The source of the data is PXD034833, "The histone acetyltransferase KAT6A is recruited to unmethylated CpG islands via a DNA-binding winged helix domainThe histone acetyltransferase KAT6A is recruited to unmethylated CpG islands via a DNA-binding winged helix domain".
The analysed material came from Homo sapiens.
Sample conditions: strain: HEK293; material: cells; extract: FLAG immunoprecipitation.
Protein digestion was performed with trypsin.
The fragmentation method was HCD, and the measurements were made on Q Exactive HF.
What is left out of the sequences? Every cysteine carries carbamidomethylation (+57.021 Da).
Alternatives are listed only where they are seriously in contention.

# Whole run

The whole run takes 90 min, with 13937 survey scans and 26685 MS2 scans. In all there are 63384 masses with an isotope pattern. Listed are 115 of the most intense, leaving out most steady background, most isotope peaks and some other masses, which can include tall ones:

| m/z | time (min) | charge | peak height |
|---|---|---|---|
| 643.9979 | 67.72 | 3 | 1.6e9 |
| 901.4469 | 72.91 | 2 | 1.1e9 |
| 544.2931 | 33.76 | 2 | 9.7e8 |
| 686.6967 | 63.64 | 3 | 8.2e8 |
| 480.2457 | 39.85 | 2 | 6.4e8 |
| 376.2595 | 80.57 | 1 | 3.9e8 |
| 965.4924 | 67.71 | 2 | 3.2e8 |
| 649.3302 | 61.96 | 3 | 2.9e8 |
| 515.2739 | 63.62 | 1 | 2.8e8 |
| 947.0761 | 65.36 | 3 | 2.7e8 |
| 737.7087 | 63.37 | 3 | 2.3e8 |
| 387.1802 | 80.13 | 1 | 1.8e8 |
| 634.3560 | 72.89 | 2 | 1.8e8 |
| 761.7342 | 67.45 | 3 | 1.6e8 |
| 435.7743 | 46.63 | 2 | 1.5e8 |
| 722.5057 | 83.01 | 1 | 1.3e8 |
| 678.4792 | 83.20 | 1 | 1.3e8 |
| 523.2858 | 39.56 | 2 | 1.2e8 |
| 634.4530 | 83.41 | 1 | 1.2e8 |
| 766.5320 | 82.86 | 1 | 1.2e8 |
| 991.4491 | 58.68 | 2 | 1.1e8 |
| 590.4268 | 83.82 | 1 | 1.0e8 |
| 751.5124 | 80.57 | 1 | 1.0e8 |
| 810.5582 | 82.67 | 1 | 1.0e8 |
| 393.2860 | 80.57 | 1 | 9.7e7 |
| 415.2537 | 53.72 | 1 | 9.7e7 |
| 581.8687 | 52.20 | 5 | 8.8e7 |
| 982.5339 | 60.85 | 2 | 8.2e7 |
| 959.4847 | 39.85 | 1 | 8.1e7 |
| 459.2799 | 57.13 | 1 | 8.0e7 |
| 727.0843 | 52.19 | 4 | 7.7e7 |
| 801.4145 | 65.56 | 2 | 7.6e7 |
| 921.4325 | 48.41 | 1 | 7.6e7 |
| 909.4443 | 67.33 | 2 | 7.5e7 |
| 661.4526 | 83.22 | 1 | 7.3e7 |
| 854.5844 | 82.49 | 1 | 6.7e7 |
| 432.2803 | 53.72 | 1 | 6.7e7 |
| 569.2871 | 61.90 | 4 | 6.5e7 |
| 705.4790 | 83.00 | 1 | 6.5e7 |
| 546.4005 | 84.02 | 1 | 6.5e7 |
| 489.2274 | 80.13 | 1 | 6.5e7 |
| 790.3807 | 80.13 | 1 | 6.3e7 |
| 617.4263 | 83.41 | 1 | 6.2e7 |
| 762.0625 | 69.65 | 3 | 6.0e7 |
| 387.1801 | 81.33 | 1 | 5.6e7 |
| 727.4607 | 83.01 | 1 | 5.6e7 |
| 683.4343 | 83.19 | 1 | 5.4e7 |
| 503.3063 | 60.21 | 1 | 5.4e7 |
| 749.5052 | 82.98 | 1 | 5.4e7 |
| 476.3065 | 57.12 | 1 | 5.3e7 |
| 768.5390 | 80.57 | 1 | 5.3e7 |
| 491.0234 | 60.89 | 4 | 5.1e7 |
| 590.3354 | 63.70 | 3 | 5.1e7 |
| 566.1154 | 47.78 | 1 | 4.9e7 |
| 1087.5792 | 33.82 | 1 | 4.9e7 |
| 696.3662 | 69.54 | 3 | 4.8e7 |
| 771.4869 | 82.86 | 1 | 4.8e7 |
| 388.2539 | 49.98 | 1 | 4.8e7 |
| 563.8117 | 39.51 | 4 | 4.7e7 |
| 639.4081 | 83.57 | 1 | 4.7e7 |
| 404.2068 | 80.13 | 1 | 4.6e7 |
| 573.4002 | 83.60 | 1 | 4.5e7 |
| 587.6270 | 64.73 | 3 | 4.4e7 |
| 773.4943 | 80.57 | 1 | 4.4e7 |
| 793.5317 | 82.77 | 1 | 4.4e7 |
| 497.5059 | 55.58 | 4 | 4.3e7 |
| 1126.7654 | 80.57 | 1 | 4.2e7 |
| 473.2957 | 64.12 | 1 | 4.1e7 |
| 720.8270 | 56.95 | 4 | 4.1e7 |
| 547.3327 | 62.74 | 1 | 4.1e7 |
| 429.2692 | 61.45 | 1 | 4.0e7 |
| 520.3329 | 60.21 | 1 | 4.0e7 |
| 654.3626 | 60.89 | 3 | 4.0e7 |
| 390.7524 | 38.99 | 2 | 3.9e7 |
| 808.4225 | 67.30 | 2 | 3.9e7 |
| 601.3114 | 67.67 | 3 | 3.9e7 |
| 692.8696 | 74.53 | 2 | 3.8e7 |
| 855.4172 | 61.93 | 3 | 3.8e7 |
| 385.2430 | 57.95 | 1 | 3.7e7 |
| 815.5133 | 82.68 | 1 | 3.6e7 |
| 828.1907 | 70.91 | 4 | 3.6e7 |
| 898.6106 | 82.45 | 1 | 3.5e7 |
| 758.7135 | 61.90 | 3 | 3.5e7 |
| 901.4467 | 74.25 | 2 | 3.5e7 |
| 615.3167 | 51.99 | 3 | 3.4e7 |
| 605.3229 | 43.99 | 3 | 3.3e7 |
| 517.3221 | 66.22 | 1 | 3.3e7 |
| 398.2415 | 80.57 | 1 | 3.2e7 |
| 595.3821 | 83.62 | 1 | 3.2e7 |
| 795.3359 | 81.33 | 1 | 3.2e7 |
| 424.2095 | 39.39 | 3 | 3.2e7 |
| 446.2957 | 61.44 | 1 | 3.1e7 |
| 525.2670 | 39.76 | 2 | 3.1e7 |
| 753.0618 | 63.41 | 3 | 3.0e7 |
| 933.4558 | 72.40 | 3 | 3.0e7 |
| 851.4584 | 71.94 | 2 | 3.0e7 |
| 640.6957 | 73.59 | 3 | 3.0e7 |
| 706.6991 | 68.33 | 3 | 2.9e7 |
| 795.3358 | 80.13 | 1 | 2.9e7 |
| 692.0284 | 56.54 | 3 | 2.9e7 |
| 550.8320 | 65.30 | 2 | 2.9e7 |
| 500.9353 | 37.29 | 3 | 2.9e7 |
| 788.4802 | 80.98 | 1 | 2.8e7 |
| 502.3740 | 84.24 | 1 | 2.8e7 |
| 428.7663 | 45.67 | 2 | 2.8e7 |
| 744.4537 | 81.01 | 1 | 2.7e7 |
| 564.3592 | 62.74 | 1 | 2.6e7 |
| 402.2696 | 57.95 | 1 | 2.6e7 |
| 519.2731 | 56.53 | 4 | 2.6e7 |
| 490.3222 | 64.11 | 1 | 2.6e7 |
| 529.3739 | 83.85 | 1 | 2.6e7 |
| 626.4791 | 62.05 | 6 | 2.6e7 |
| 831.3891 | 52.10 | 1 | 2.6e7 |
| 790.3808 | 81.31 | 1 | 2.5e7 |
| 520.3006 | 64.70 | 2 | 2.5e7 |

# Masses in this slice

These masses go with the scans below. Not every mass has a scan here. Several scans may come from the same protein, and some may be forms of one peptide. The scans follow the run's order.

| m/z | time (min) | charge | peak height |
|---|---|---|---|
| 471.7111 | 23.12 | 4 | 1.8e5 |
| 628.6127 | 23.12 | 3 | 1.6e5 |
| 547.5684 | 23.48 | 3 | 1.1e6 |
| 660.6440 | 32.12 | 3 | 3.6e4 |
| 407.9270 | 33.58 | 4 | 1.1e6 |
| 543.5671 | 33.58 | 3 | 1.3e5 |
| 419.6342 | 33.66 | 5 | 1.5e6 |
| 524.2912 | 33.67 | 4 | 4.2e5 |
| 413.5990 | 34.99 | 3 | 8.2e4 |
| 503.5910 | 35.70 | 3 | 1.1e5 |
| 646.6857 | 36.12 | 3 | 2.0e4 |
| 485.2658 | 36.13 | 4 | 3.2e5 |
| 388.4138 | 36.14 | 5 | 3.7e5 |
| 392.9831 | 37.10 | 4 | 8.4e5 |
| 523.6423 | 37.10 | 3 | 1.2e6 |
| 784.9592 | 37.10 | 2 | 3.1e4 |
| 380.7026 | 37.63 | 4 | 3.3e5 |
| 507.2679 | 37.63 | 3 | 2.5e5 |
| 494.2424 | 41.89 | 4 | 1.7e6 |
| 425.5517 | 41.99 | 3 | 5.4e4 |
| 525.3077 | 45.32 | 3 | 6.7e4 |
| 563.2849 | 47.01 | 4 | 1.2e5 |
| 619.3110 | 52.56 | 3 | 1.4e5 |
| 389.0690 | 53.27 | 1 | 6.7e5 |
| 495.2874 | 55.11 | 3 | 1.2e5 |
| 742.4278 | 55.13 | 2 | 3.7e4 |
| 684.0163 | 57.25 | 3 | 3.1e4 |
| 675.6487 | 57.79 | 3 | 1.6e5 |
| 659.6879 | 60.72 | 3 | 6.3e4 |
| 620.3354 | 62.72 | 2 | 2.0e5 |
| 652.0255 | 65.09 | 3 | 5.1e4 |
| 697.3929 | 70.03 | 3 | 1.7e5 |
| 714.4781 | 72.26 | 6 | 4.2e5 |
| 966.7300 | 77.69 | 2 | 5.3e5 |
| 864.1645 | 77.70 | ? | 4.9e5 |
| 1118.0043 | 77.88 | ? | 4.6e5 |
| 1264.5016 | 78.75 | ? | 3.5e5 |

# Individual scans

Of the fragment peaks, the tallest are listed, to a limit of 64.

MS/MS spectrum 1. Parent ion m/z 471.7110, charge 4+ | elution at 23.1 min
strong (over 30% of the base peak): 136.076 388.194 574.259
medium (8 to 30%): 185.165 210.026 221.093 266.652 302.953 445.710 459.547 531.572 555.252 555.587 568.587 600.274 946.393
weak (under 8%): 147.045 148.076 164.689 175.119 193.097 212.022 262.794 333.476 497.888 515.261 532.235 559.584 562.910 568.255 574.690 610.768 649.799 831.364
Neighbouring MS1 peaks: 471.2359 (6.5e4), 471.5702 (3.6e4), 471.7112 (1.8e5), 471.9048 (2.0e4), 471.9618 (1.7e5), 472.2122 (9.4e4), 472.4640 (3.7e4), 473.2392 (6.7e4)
Possible peptides: {"YGATDRSQDDGGENRSR": 0.99}
Source protein: RNA-binding protein 10 (RBM10, P98175)
Explained peaks: 175.119 y1 | 266.652 y4^2 | 388.194 y7^2 | 445.710 y8^2 | 610.768 y11^2 | 459.547 y12^3 | 497.888 y13^3 | 531.572 y14^3 | 555.252 y15^3 | 574.259 y16^3 | 221.093 b2 | 193.097 a2 | 136.076 imm Y | 555.587 y15^3 M+1

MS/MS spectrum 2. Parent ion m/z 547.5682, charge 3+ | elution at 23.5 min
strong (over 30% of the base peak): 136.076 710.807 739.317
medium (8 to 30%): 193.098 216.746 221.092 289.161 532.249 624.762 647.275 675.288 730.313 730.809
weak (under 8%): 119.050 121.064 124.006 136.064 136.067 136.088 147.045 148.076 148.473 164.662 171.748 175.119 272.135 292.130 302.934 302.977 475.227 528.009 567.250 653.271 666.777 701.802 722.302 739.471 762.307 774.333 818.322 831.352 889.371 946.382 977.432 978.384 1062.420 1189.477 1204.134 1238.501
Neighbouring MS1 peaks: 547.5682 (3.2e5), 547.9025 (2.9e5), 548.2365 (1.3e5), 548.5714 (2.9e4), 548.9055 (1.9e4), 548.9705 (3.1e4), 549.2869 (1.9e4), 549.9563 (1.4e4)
Possible peptides: {"YGATDRSQDDGGENR": 0.99}
Source protein: RNA-binding protein 10 (RBM10, P98175)
Explained peaks: 175.119 y1 | 289.161 y2 | 475.227 y4 | 532.249 y5 | 647.275 y6 | 762.307 y7 | 567.250 y10^2 | 624.762 y11^2 | 675.288 y12^2 | 710.807 y13^2 | 739.317 y14^2 | 221.092 b2 | 292.130 b3 | 272.135 y2-17 | 666.777 y12-17^2 | 701.802 y13-18^2 | 730.313 y14-18^2 | 730.809 y14-17^2 | 193.098 a2 | 136.076 imm Y

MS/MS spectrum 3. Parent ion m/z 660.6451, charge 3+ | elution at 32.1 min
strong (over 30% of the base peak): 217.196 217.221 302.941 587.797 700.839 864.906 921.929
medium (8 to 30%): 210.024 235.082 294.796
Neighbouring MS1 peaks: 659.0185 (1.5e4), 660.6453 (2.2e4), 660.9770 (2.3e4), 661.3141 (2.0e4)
Possible peptides: {"HNGAAEPEPEAETARGTSR": 0.60}
Source protein: Plakophilin-3 (PKP3, Q9Y446), if the peptide is right
Explained peaks: 587.797 y11^2 | 700.839 y13^2 | 864.906 y17^2 | 921.929 y18^2 | 235.082 b2-17

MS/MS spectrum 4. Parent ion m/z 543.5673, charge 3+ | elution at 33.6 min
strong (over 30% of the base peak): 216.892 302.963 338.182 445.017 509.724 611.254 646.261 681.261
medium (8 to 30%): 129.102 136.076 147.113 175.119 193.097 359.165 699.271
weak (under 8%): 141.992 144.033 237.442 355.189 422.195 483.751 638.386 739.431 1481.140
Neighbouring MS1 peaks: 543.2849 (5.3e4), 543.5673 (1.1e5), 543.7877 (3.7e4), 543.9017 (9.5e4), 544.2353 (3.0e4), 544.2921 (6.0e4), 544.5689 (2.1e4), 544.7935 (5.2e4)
Possible peptides: {"SRDHDYRDMDYR": 0.90}
Source protein: RNA-binding protein 10 (RBM10, P98175)
Explained peaks: 175.119 y1 | 338.182 y2 | 699.271 y5 | 509.724 y7^2 | 359.165 b3 | 611.254 b5 | 646.261 b10^2 | 681.261 y5-18 | 136.076 imm Y

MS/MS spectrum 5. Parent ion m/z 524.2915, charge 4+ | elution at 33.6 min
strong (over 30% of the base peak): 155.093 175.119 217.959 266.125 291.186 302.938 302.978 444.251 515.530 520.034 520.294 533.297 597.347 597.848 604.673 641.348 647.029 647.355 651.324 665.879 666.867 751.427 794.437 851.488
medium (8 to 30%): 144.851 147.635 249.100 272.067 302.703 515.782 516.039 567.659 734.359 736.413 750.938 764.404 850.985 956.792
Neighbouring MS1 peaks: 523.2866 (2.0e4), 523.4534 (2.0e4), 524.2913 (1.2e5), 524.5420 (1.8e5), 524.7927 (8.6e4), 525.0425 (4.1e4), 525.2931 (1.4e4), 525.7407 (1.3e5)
Possible peptides: {"HQQLSGLHKQNLEIHRR": 0.99}
Source protein: RNA-binding protein 10 (RBM10, P98175)
Explained peaks: 175.119 y1 | 291.186 y4^2 | 533.297 y8^2 | 597.347 y9^2 | 665.879 y10^2 | 444.251 y10^3 | 750.938 y12^2 | 794.437 y13^2 | 850.985 y14^2 | 567.659 y14^3 | 266.125 b2 | 651.324 b6 | 764.404 b7 | 249.100 b2-17 | 736.413 a7 | 520.034 p-17^4 | 597.848 y9^2 M+1 | 851.488 y14^2 M+1

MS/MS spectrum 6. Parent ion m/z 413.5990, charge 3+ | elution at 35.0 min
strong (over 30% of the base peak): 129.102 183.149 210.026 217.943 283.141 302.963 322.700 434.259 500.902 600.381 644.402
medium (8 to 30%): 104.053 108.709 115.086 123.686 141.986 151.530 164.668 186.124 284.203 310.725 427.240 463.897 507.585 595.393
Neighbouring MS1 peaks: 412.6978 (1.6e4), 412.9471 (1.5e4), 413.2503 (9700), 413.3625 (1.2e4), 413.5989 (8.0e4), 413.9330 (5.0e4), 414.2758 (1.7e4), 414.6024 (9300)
Possible peptides: {"KKVPAAPITVSK": 0.90}
Source protein: Zinc finger protein 512B (ZNF512B, Q96KM6)
Explained peaks: 434.259 y4 | 644.402 y6 | 322.700 y6^2 | 129.102 b2^2 | 595.393 b6

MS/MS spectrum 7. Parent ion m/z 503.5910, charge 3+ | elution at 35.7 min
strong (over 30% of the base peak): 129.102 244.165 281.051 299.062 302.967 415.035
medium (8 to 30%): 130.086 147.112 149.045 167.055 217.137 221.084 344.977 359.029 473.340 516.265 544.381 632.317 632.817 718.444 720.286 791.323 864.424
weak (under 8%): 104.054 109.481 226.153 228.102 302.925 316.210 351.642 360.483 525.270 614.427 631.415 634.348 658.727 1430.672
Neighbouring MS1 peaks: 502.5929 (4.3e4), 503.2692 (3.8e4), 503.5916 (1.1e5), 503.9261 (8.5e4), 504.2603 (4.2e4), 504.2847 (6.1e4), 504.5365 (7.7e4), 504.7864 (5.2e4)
Possible peptides: {"KMDETDASSAVKVK": 0.90}
Source protein: TAR DNA-binding protein 43 (TARDBP, Q13148)
Explained peaks: 147.112 y1 | 473.340 y4 | 544.381 y5 | 631.415 y6 | 316.210 y6^2 | 718.444 y7 | 720.286 b6 | 791.323 b7 | 129.102 y1-18 | 130.086 y1-17 | 351.642 b6-18^2 | 104.054 imm M

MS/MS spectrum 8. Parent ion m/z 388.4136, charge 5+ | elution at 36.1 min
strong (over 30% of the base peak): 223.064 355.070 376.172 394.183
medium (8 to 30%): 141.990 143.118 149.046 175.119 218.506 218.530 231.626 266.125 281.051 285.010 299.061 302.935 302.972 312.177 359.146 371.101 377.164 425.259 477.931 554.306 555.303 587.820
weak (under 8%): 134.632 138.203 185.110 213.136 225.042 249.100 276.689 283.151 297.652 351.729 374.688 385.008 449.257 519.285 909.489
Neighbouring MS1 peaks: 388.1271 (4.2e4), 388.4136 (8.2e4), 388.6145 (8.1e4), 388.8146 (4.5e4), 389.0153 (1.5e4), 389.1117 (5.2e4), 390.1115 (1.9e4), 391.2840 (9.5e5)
Relative to scan 5, this peptide measures about 156.11 Da lighter. Shared peaks include scan 5's b2 and y1. Moved by the same mass, divided by the ion's charge: that scan's y4^2 to 213.136 (y3^2 here), y10^2 to 587.820 (y9^2 here).
Possible peptides: {"HQQLSGLHKQNLEIHR": 0.99}
Source protein: RNA-binding protein 10 (RBM10, P98175)
Explained peaks: 175.119 y1 | 312.177 y2 | 425.259 y3 | 213.136 y3^2 | 554.306 y4 | 909.489 y7 | 587.820 y9^2 | 477.931 y12^3 | 266.125 b2 | 394.183 b3 | 297.652 b5^2 | 249.100 b2-17 | 376.172 b3-18 | 377.164 b3-17 | 385.008 p-17^5

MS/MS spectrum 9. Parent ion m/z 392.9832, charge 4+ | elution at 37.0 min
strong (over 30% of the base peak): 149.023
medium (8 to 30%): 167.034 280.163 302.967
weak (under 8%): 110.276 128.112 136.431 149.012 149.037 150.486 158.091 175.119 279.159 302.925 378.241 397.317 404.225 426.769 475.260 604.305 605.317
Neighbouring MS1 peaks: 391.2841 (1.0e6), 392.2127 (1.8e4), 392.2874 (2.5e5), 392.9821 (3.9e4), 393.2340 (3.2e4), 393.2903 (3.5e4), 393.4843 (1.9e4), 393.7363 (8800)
Possible peptides: {"KKQGIVTPIEAQTR": 0.90}
Source protein: RNA-binding protein 10 (RBM10, P98175)
Explained peaks: 175.119 y1 | 404.225 y3 | 475.260 y4 | 604.305 y5 | 378.241 b7^2 | 426.769 b8^2 | 158.091 y1-17

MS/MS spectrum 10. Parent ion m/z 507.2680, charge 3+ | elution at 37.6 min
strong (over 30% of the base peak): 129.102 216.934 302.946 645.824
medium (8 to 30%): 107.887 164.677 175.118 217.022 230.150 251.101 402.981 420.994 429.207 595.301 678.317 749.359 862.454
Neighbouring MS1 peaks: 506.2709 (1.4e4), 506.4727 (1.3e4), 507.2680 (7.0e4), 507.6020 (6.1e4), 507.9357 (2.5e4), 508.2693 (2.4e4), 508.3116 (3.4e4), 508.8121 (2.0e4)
Possible peptides: {"TKTAQQIAKDMER": 0.99}
Source protein: RNA-binding protein 10 (RBM10, P98175)
Explained peaks: 175.118 y1 | 678.317 y5 | 749.359 y6 | 595.301 y10^2 | 645.824 y11^2 | 230.150 b2 | 429.207 internal-TAQQ

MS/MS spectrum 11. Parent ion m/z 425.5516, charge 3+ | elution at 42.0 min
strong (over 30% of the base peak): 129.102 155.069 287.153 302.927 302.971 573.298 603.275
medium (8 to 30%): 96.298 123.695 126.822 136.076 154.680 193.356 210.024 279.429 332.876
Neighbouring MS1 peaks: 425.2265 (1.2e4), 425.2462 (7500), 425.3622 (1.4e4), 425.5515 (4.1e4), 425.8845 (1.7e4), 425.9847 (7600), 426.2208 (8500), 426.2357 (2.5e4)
Possible peptides: {"MKDDLVPETAR": 0.60}
Source protein: Zinc finger protein 512B (ZNF512B, Q96KM6), if the peptide is right
Explained peaks: 573.298 y5 | 287.153 y5^2 | 603.275 b5

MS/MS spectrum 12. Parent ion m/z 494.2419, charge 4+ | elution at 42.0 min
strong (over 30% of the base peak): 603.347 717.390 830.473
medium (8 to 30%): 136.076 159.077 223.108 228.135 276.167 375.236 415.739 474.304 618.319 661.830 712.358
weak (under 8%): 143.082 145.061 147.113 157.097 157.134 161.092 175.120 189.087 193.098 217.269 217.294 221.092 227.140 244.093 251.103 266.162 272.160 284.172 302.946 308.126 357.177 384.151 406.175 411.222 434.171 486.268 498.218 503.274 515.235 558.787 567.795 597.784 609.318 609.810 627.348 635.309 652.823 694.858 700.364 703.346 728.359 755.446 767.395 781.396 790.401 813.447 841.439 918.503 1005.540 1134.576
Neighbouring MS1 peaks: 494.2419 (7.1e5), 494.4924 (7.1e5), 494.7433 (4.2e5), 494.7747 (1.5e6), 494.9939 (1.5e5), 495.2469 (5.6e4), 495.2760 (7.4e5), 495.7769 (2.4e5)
Possible peptides: {"GSSYGVTSTESYKETLHK": 0.99}
Source protein: RNA-binding protein 10 (RBM10, P98175)
Explained peaks: 147.113 y1 | 284.172 y2 | 627.348 y5 | 755.446 y6 | 918.503 y7 | 1005.540 y8 | 503.274 y8^2 | 1134.576 y9 | 567.795 y9^2 | 618.319 y10^2 | 661.830 y11^2 | 712.358 y12^2 | 790.401 y14^2 | 145.061 b2 | 266.162 y2-18 | 558.787 y9-18^2 | 609.318 y10-18^2 | 609.810 y10-17^2 | 652.823 y11-18^2 | 703.346 y12-18^2 | 781.396 y14-18^2 | 434.171 b5-18 | 308.126 internal-SYG | 136.076 imm Y

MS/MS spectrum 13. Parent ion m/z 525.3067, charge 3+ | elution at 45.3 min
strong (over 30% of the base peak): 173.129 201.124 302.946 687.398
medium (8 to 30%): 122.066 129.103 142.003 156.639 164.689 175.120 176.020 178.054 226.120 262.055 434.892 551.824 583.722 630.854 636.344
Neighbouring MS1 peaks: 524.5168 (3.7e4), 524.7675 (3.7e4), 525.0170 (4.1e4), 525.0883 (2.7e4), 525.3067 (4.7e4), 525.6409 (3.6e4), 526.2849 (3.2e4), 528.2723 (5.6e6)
Possible peptides: {"TVLASPQKIEGFKR": 0.90}
Source protein: S-adenosylmethionine decarboxylase proenzyme (AMD1, P17707)
Explained peaks: 175.120 y1 | 636.344 y5 | 551.824 y9^2 | 630.854 y11^2 | 687.398 y12^2 | 201.124 b2 | 173.129 a2 | 226.120 internal-PQ

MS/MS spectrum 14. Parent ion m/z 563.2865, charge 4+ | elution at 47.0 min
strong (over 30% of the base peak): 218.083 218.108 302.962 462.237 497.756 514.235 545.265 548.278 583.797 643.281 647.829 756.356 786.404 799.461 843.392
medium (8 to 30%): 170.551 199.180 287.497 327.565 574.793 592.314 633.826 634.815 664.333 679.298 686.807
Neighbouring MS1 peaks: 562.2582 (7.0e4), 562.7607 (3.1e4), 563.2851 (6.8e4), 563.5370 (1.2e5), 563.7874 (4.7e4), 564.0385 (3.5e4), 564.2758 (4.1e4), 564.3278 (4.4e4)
Possible peptides: {"RVSSDLQHATAQLSLEHRDS": 0.99}
Source protein: ETS domain-containing transcription factor ERF (ERF, P50548)
Explained peaks: 514.235 y4 | 643.281 y5 | 756.356 y6 | 843.392 y7 | 664.333 y12^2 | 545.265 b5 | 786.404 b7 | 462.237 b8^2 | 497.756 b9^2 | 548.278 b10^2 | 583.797 b11^2 | 647.829 b12^2 | 574.793 b11-18^2

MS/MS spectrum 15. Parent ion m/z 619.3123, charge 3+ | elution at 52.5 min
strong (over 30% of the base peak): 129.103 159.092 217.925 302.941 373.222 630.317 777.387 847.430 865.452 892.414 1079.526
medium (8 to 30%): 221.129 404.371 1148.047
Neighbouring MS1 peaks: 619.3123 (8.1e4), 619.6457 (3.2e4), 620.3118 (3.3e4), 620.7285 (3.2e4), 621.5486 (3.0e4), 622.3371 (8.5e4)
Possible peptides: {"KYGGISTASVDFEQPTR": 0.90}
Source protein: RNA-binding protein 10 (RBM10, P98175)
Explained peaks: 373.222 y3 | 630.317 y5 | 777.387 y6 | 892.414 y7 | 865.452 b9 | 1079.526 b11 | 847.430 b9-18

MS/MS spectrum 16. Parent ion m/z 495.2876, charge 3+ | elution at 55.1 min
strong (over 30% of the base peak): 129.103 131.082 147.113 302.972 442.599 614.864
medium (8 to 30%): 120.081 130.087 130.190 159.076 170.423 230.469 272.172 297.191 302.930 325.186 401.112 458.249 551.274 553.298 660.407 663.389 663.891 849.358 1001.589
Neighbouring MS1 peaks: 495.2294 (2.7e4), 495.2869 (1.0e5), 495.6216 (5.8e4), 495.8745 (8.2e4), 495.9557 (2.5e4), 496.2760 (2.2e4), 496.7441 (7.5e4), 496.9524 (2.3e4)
Possible peptides: {"SAPGGILDLNKVATK": 0.90}
Source protein: Transcription factor E2F6 (E2F6, O75461)
Explained peaks: 147.113 y1 | 660.407 y6 | 1001.589 y9 | 614.864 y12^2 | 663.389 y13^2 | 442.599 y13^3 | 159.076 b2 | 129.103 y1-18 | 130.087 y1-17 | 131.082 a2 | 325.186 internal-PGGI | 553.298 internal-PGGILD | 663.891 y13^2 M+1

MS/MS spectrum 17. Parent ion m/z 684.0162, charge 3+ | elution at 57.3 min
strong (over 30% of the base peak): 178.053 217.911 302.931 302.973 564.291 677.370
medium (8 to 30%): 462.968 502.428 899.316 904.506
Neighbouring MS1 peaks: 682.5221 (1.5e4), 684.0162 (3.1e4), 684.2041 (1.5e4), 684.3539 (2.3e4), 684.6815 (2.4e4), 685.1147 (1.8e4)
Possible peptides: {"SSGSGAGKGAVSAEQVIAGFNR": 0.60}
Source protein: Prefoldin subunit 2 (PFDN2, Q9UHV9), if the peptide is right
Explained peaks: 564.291 y5 | 677.370 y6 | 904.506 y8

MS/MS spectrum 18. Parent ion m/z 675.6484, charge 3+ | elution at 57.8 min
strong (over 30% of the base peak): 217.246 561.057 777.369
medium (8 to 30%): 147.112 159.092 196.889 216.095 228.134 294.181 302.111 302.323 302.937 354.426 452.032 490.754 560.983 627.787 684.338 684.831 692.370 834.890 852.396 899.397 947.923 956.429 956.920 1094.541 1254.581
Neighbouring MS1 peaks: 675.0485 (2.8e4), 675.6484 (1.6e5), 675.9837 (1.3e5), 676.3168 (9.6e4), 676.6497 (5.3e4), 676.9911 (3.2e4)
Possible peptides: {"INEDWLCNKCGVQNFK": 0.99}
Source protein: RNA-binding protein 10 (RBM10, P98175)
Explained peaks: 147.112 y1 | 294.181 y2 | 692.370 y6 | 852.396 y7 | 490.754 y8^2 | 1094.541 y9 | 1254.581 y10 | 627.787 y10^2 | 684.338 y11^2 | 777.369 y12^2 | 834.890 y13^2 | 899.397 y14^2 | 956.429 y15^2 | 228.134 b2 | 947.923 y15-17^2 | 302.111 internal-DW | 159.092 imm W

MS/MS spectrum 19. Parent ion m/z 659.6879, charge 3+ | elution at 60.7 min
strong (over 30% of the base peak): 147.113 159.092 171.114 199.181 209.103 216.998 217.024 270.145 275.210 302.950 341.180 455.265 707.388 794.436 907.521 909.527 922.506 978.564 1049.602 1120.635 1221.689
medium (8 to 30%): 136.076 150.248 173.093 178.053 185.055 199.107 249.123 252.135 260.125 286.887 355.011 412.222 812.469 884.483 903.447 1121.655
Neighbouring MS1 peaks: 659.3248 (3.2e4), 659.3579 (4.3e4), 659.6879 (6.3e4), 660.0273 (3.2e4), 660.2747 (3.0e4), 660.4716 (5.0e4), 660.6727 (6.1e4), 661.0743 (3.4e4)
Possible peptides: {"ATPGIKDSSAALATSTSLSAK": 0.85}
Source protein: CASP8-associated protein 2 (CASP8AP2, Q9UKL3)
Explained peaks: 147.113 y1 | 794.436 y8 | 978.564 y10 | 1049.602 y11 | 1120.635 y12 | 173.093 b2 | 270.145 b3 | 252.135 b3-18 | 260.125 internal-ATS

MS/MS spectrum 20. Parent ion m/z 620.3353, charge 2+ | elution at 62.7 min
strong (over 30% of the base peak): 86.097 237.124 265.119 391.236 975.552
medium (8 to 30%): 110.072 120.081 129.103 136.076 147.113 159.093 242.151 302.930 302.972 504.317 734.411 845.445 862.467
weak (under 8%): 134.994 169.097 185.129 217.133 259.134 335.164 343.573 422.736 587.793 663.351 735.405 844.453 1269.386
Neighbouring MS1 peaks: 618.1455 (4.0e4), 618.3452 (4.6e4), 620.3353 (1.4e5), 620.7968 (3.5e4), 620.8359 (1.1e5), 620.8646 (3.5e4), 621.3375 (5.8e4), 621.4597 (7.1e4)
Possible peptides: {"TYIQTELPFK": 0.99}
Source protein: Protein Wiz (WIZ, O95785)
Explained peaks: 147.113 y1 | 391.236 y3 | 504.317 y4 | 734.411 y6 | 862.467 y7 | 975.552 y8 | 265.119 b2 | 129.103 y1-18 | 844.453 y7-18 | 845.445 y7-17 | 422.736 y7-18^2 | 237.124 a2 | 242.151 internal-IQ | 86.097 imm L/I | 120.081 imm F | 136.076 imm Y

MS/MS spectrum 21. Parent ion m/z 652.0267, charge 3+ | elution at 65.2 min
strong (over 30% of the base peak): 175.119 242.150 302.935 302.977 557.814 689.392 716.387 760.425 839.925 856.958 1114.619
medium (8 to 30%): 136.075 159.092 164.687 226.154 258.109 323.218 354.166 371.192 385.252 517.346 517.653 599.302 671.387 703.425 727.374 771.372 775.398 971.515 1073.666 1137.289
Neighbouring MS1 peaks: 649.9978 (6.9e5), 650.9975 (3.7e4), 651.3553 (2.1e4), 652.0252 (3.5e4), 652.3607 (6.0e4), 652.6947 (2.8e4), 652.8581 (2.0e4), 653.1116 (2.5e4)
Possible peptides: {"IQELENLPGSLAGDLRTK": 0.90}
Source protein: SWI/SNF-related matrix-associated actin-dependent regulator of chromatin subfamily A member 4 (SMARCA4, P51532)
Explained peaks: 517.346 y4 | 689.392 y6 | 760.425 y7 | 1114.619 y11 | 557.814 y11^2 | 671.387 y13^2 | 856.958 y16^2 | 242.150 b2 | 371.192 b3 | 354.166 b3-17 | 258.109 internal-QE

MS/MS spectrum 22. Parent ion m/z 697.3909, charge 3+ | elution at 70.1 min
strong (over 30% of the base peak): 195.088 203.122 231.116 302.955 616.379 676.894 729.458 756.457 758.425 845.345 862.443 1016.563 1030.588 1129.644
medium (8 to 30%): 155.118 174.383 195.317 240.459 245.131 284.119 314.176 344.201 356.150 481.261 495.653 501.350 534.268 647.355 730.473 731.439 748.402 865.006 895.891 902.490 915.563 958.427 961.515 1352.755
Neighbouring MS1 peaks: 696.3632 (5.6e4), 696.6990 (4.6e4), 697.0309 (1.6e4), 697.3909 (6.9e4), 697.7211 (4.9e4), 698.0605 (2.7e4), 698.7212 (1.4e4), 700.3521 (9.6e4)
Possible peptides: {"RVYDITNVLDGIDLVEKK": 0.90}
Source protein: Transcription factor E2F6 (E2F6, O75461)
Explained peaks: 731.439 y6 | 1016.563 y9 | 1129.644 y10 | 534.268 b4 | 647.355 b5 | 748.402 b6 | 862.443 b7 | 961.515 b8 | 481.261 b8^2
Apparently also in the isolation window: GHYTEGAELVDSVLDVVRK [z=3] - 195.088 b2 | 501.350 y4 | 616.379 y5 | 845.345 b8 | 915.563 y8 | 958.427 b9 | 1030.588 y9

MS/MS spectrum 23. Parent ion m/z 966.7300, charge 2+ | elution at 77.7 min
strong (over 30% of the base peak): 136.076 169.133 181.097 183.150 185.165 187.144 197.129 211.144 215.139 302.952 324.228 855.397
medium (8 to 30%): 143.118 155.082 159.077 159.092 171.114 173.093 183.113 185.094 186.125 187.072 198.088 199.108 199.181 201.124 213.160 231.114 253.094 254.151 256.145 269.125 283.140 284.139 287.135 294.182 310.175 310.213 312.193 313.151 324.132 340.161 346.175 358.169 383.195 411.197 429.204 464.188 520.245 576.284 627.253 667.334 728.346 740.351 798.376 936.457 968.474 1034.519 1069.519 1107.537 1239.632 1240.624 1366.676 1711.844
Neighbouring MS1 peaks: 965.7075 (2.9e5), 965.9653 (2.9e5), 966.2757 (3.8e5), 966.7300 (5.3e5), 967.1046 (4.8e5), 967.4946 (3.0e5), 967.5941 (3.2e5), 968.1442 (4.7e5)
Possible peptides: unknown

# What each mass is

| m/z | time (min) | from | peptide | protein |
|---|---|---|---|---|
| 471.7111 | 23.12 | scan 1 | YGATDRSQDDGGENRSR | RBM10 |
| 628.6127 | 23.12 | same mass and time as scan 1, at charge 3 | YGATDRSQDDGGENRSR | RBM10 |
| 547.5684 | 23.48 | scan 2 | YGATDRSQDDGGENR | RBM10 |
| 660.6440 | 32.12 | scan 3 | HNGAAEPEPEAETARGTSR (uncertain) | PKP3, if the peptide is right |
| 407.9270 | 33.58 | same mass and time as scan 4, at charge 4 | SRDHDYRDMDYR | RBM10 |
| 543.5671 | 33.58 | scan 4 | SRDHDYRDMDYR | RBM10 |
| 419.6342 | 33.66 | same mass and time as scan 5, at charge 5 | HQQLSGLHKQNLEIHRR | RBM10 |
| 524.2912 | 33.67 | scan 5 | HQQLSGLHKQNLEIHRR | RBM10 |
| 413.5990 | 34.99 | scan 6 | KKVPAAPITVSK | ZNF512B |
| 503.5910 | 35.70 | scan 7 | KMDETDASSAVKVK | TARDBP |
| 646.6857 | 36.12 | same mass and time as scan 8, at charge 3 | HQQLSGLHKQNLEIHR | RBM10 |
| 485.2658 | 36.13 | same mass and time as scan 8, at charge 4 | HQQLSGLHKQNLEIHR | RBM10 |
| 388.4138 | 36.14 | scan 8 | HQQLSGLHKQNLEIHR | RBM10 |
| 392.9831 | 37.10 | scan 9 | KKQGIVTPIEAQTR | RBM10 |
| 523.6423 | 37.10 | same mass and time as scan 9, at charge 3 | KKQGIVTPIEAQTR | RBM10 |
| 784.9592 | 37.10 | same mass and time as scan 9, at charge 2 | KKQGIVTPIEAQTR | RBM10 |
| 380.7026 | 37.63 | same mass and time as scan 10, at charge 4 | TKTAQQIAKDMER | RBM10 |
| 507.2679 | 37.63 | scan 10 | TKTAQQIAKDMER | RBM10 |
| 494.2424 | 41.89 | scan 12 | GSSYGVTSTESYKETLHK | RBM10 |
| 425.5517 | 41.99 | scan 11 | MKDDLVPETAR (uncertain) | ZNF512B, if the peptide is right |
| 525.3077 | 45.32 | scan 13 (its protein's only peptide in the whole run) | TVLASPQKIEGFKR | AMD1 (rests on one peptide) |
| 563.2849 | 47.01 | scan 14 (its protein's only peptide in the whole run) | RVSSDLQHATAQLSLEHRDS | ERF (rests on one peptide) |
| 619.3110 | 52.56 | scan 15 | KYGGISTASVDFEQPTR | RBM10 |
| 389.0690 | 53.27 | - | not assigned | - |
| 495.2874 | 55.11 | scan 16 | SAPGGILDLNKVATK | E2F6 |
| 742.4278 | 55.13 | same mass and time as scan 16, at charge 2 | SAPGGILDLNKVATK | E2F6 |
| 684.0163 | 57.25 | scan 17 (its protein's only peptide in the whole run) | SSGSGAGKGAVSAEQVIAGFNR (uncertain) | PFDN2, if the peptide is right (rests on one peptide) |
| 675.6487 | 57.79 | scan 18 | INEDWLCNKCGVQNFK | RBM10 |
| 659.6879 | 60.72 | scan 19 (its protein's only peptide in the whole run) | ATPGIKDSSAALATSTSLSAK | CASP8AP2 (rests on one peptide) |
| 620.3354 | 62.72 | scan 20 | TYIQTELPFK | WIZ |
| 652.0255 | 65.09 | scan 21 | IQELENLPGSLAGDLRTK | SMARCA4 |
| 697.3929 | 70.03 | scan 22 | RVYDITNVLDGIDLVEKK | E2F6 |
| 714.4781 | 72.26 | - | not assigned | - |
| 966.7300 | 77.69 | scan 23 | not assigned | - |
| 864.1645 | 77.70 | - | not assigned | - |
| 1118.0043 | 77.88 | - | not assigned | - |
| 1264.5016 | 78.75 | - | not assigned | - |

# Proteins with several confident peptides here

- Scans 1, 2, 4, 5, 8, 9, 10, 12, 15 and 18: 10 peptides of RNA-binding protein 10 (RBM10, P98175). These scans cover residues 16-42, 213-228, 645-657, 777-793, 837-853, 880-893 and 903-920 of its 930 residues.
- Scans 16 and 22: 2 peptides of Transcription factor E2F6 (E2F6, O75461). These scans cover residues 81-95 and 102-119 of its 281 residues.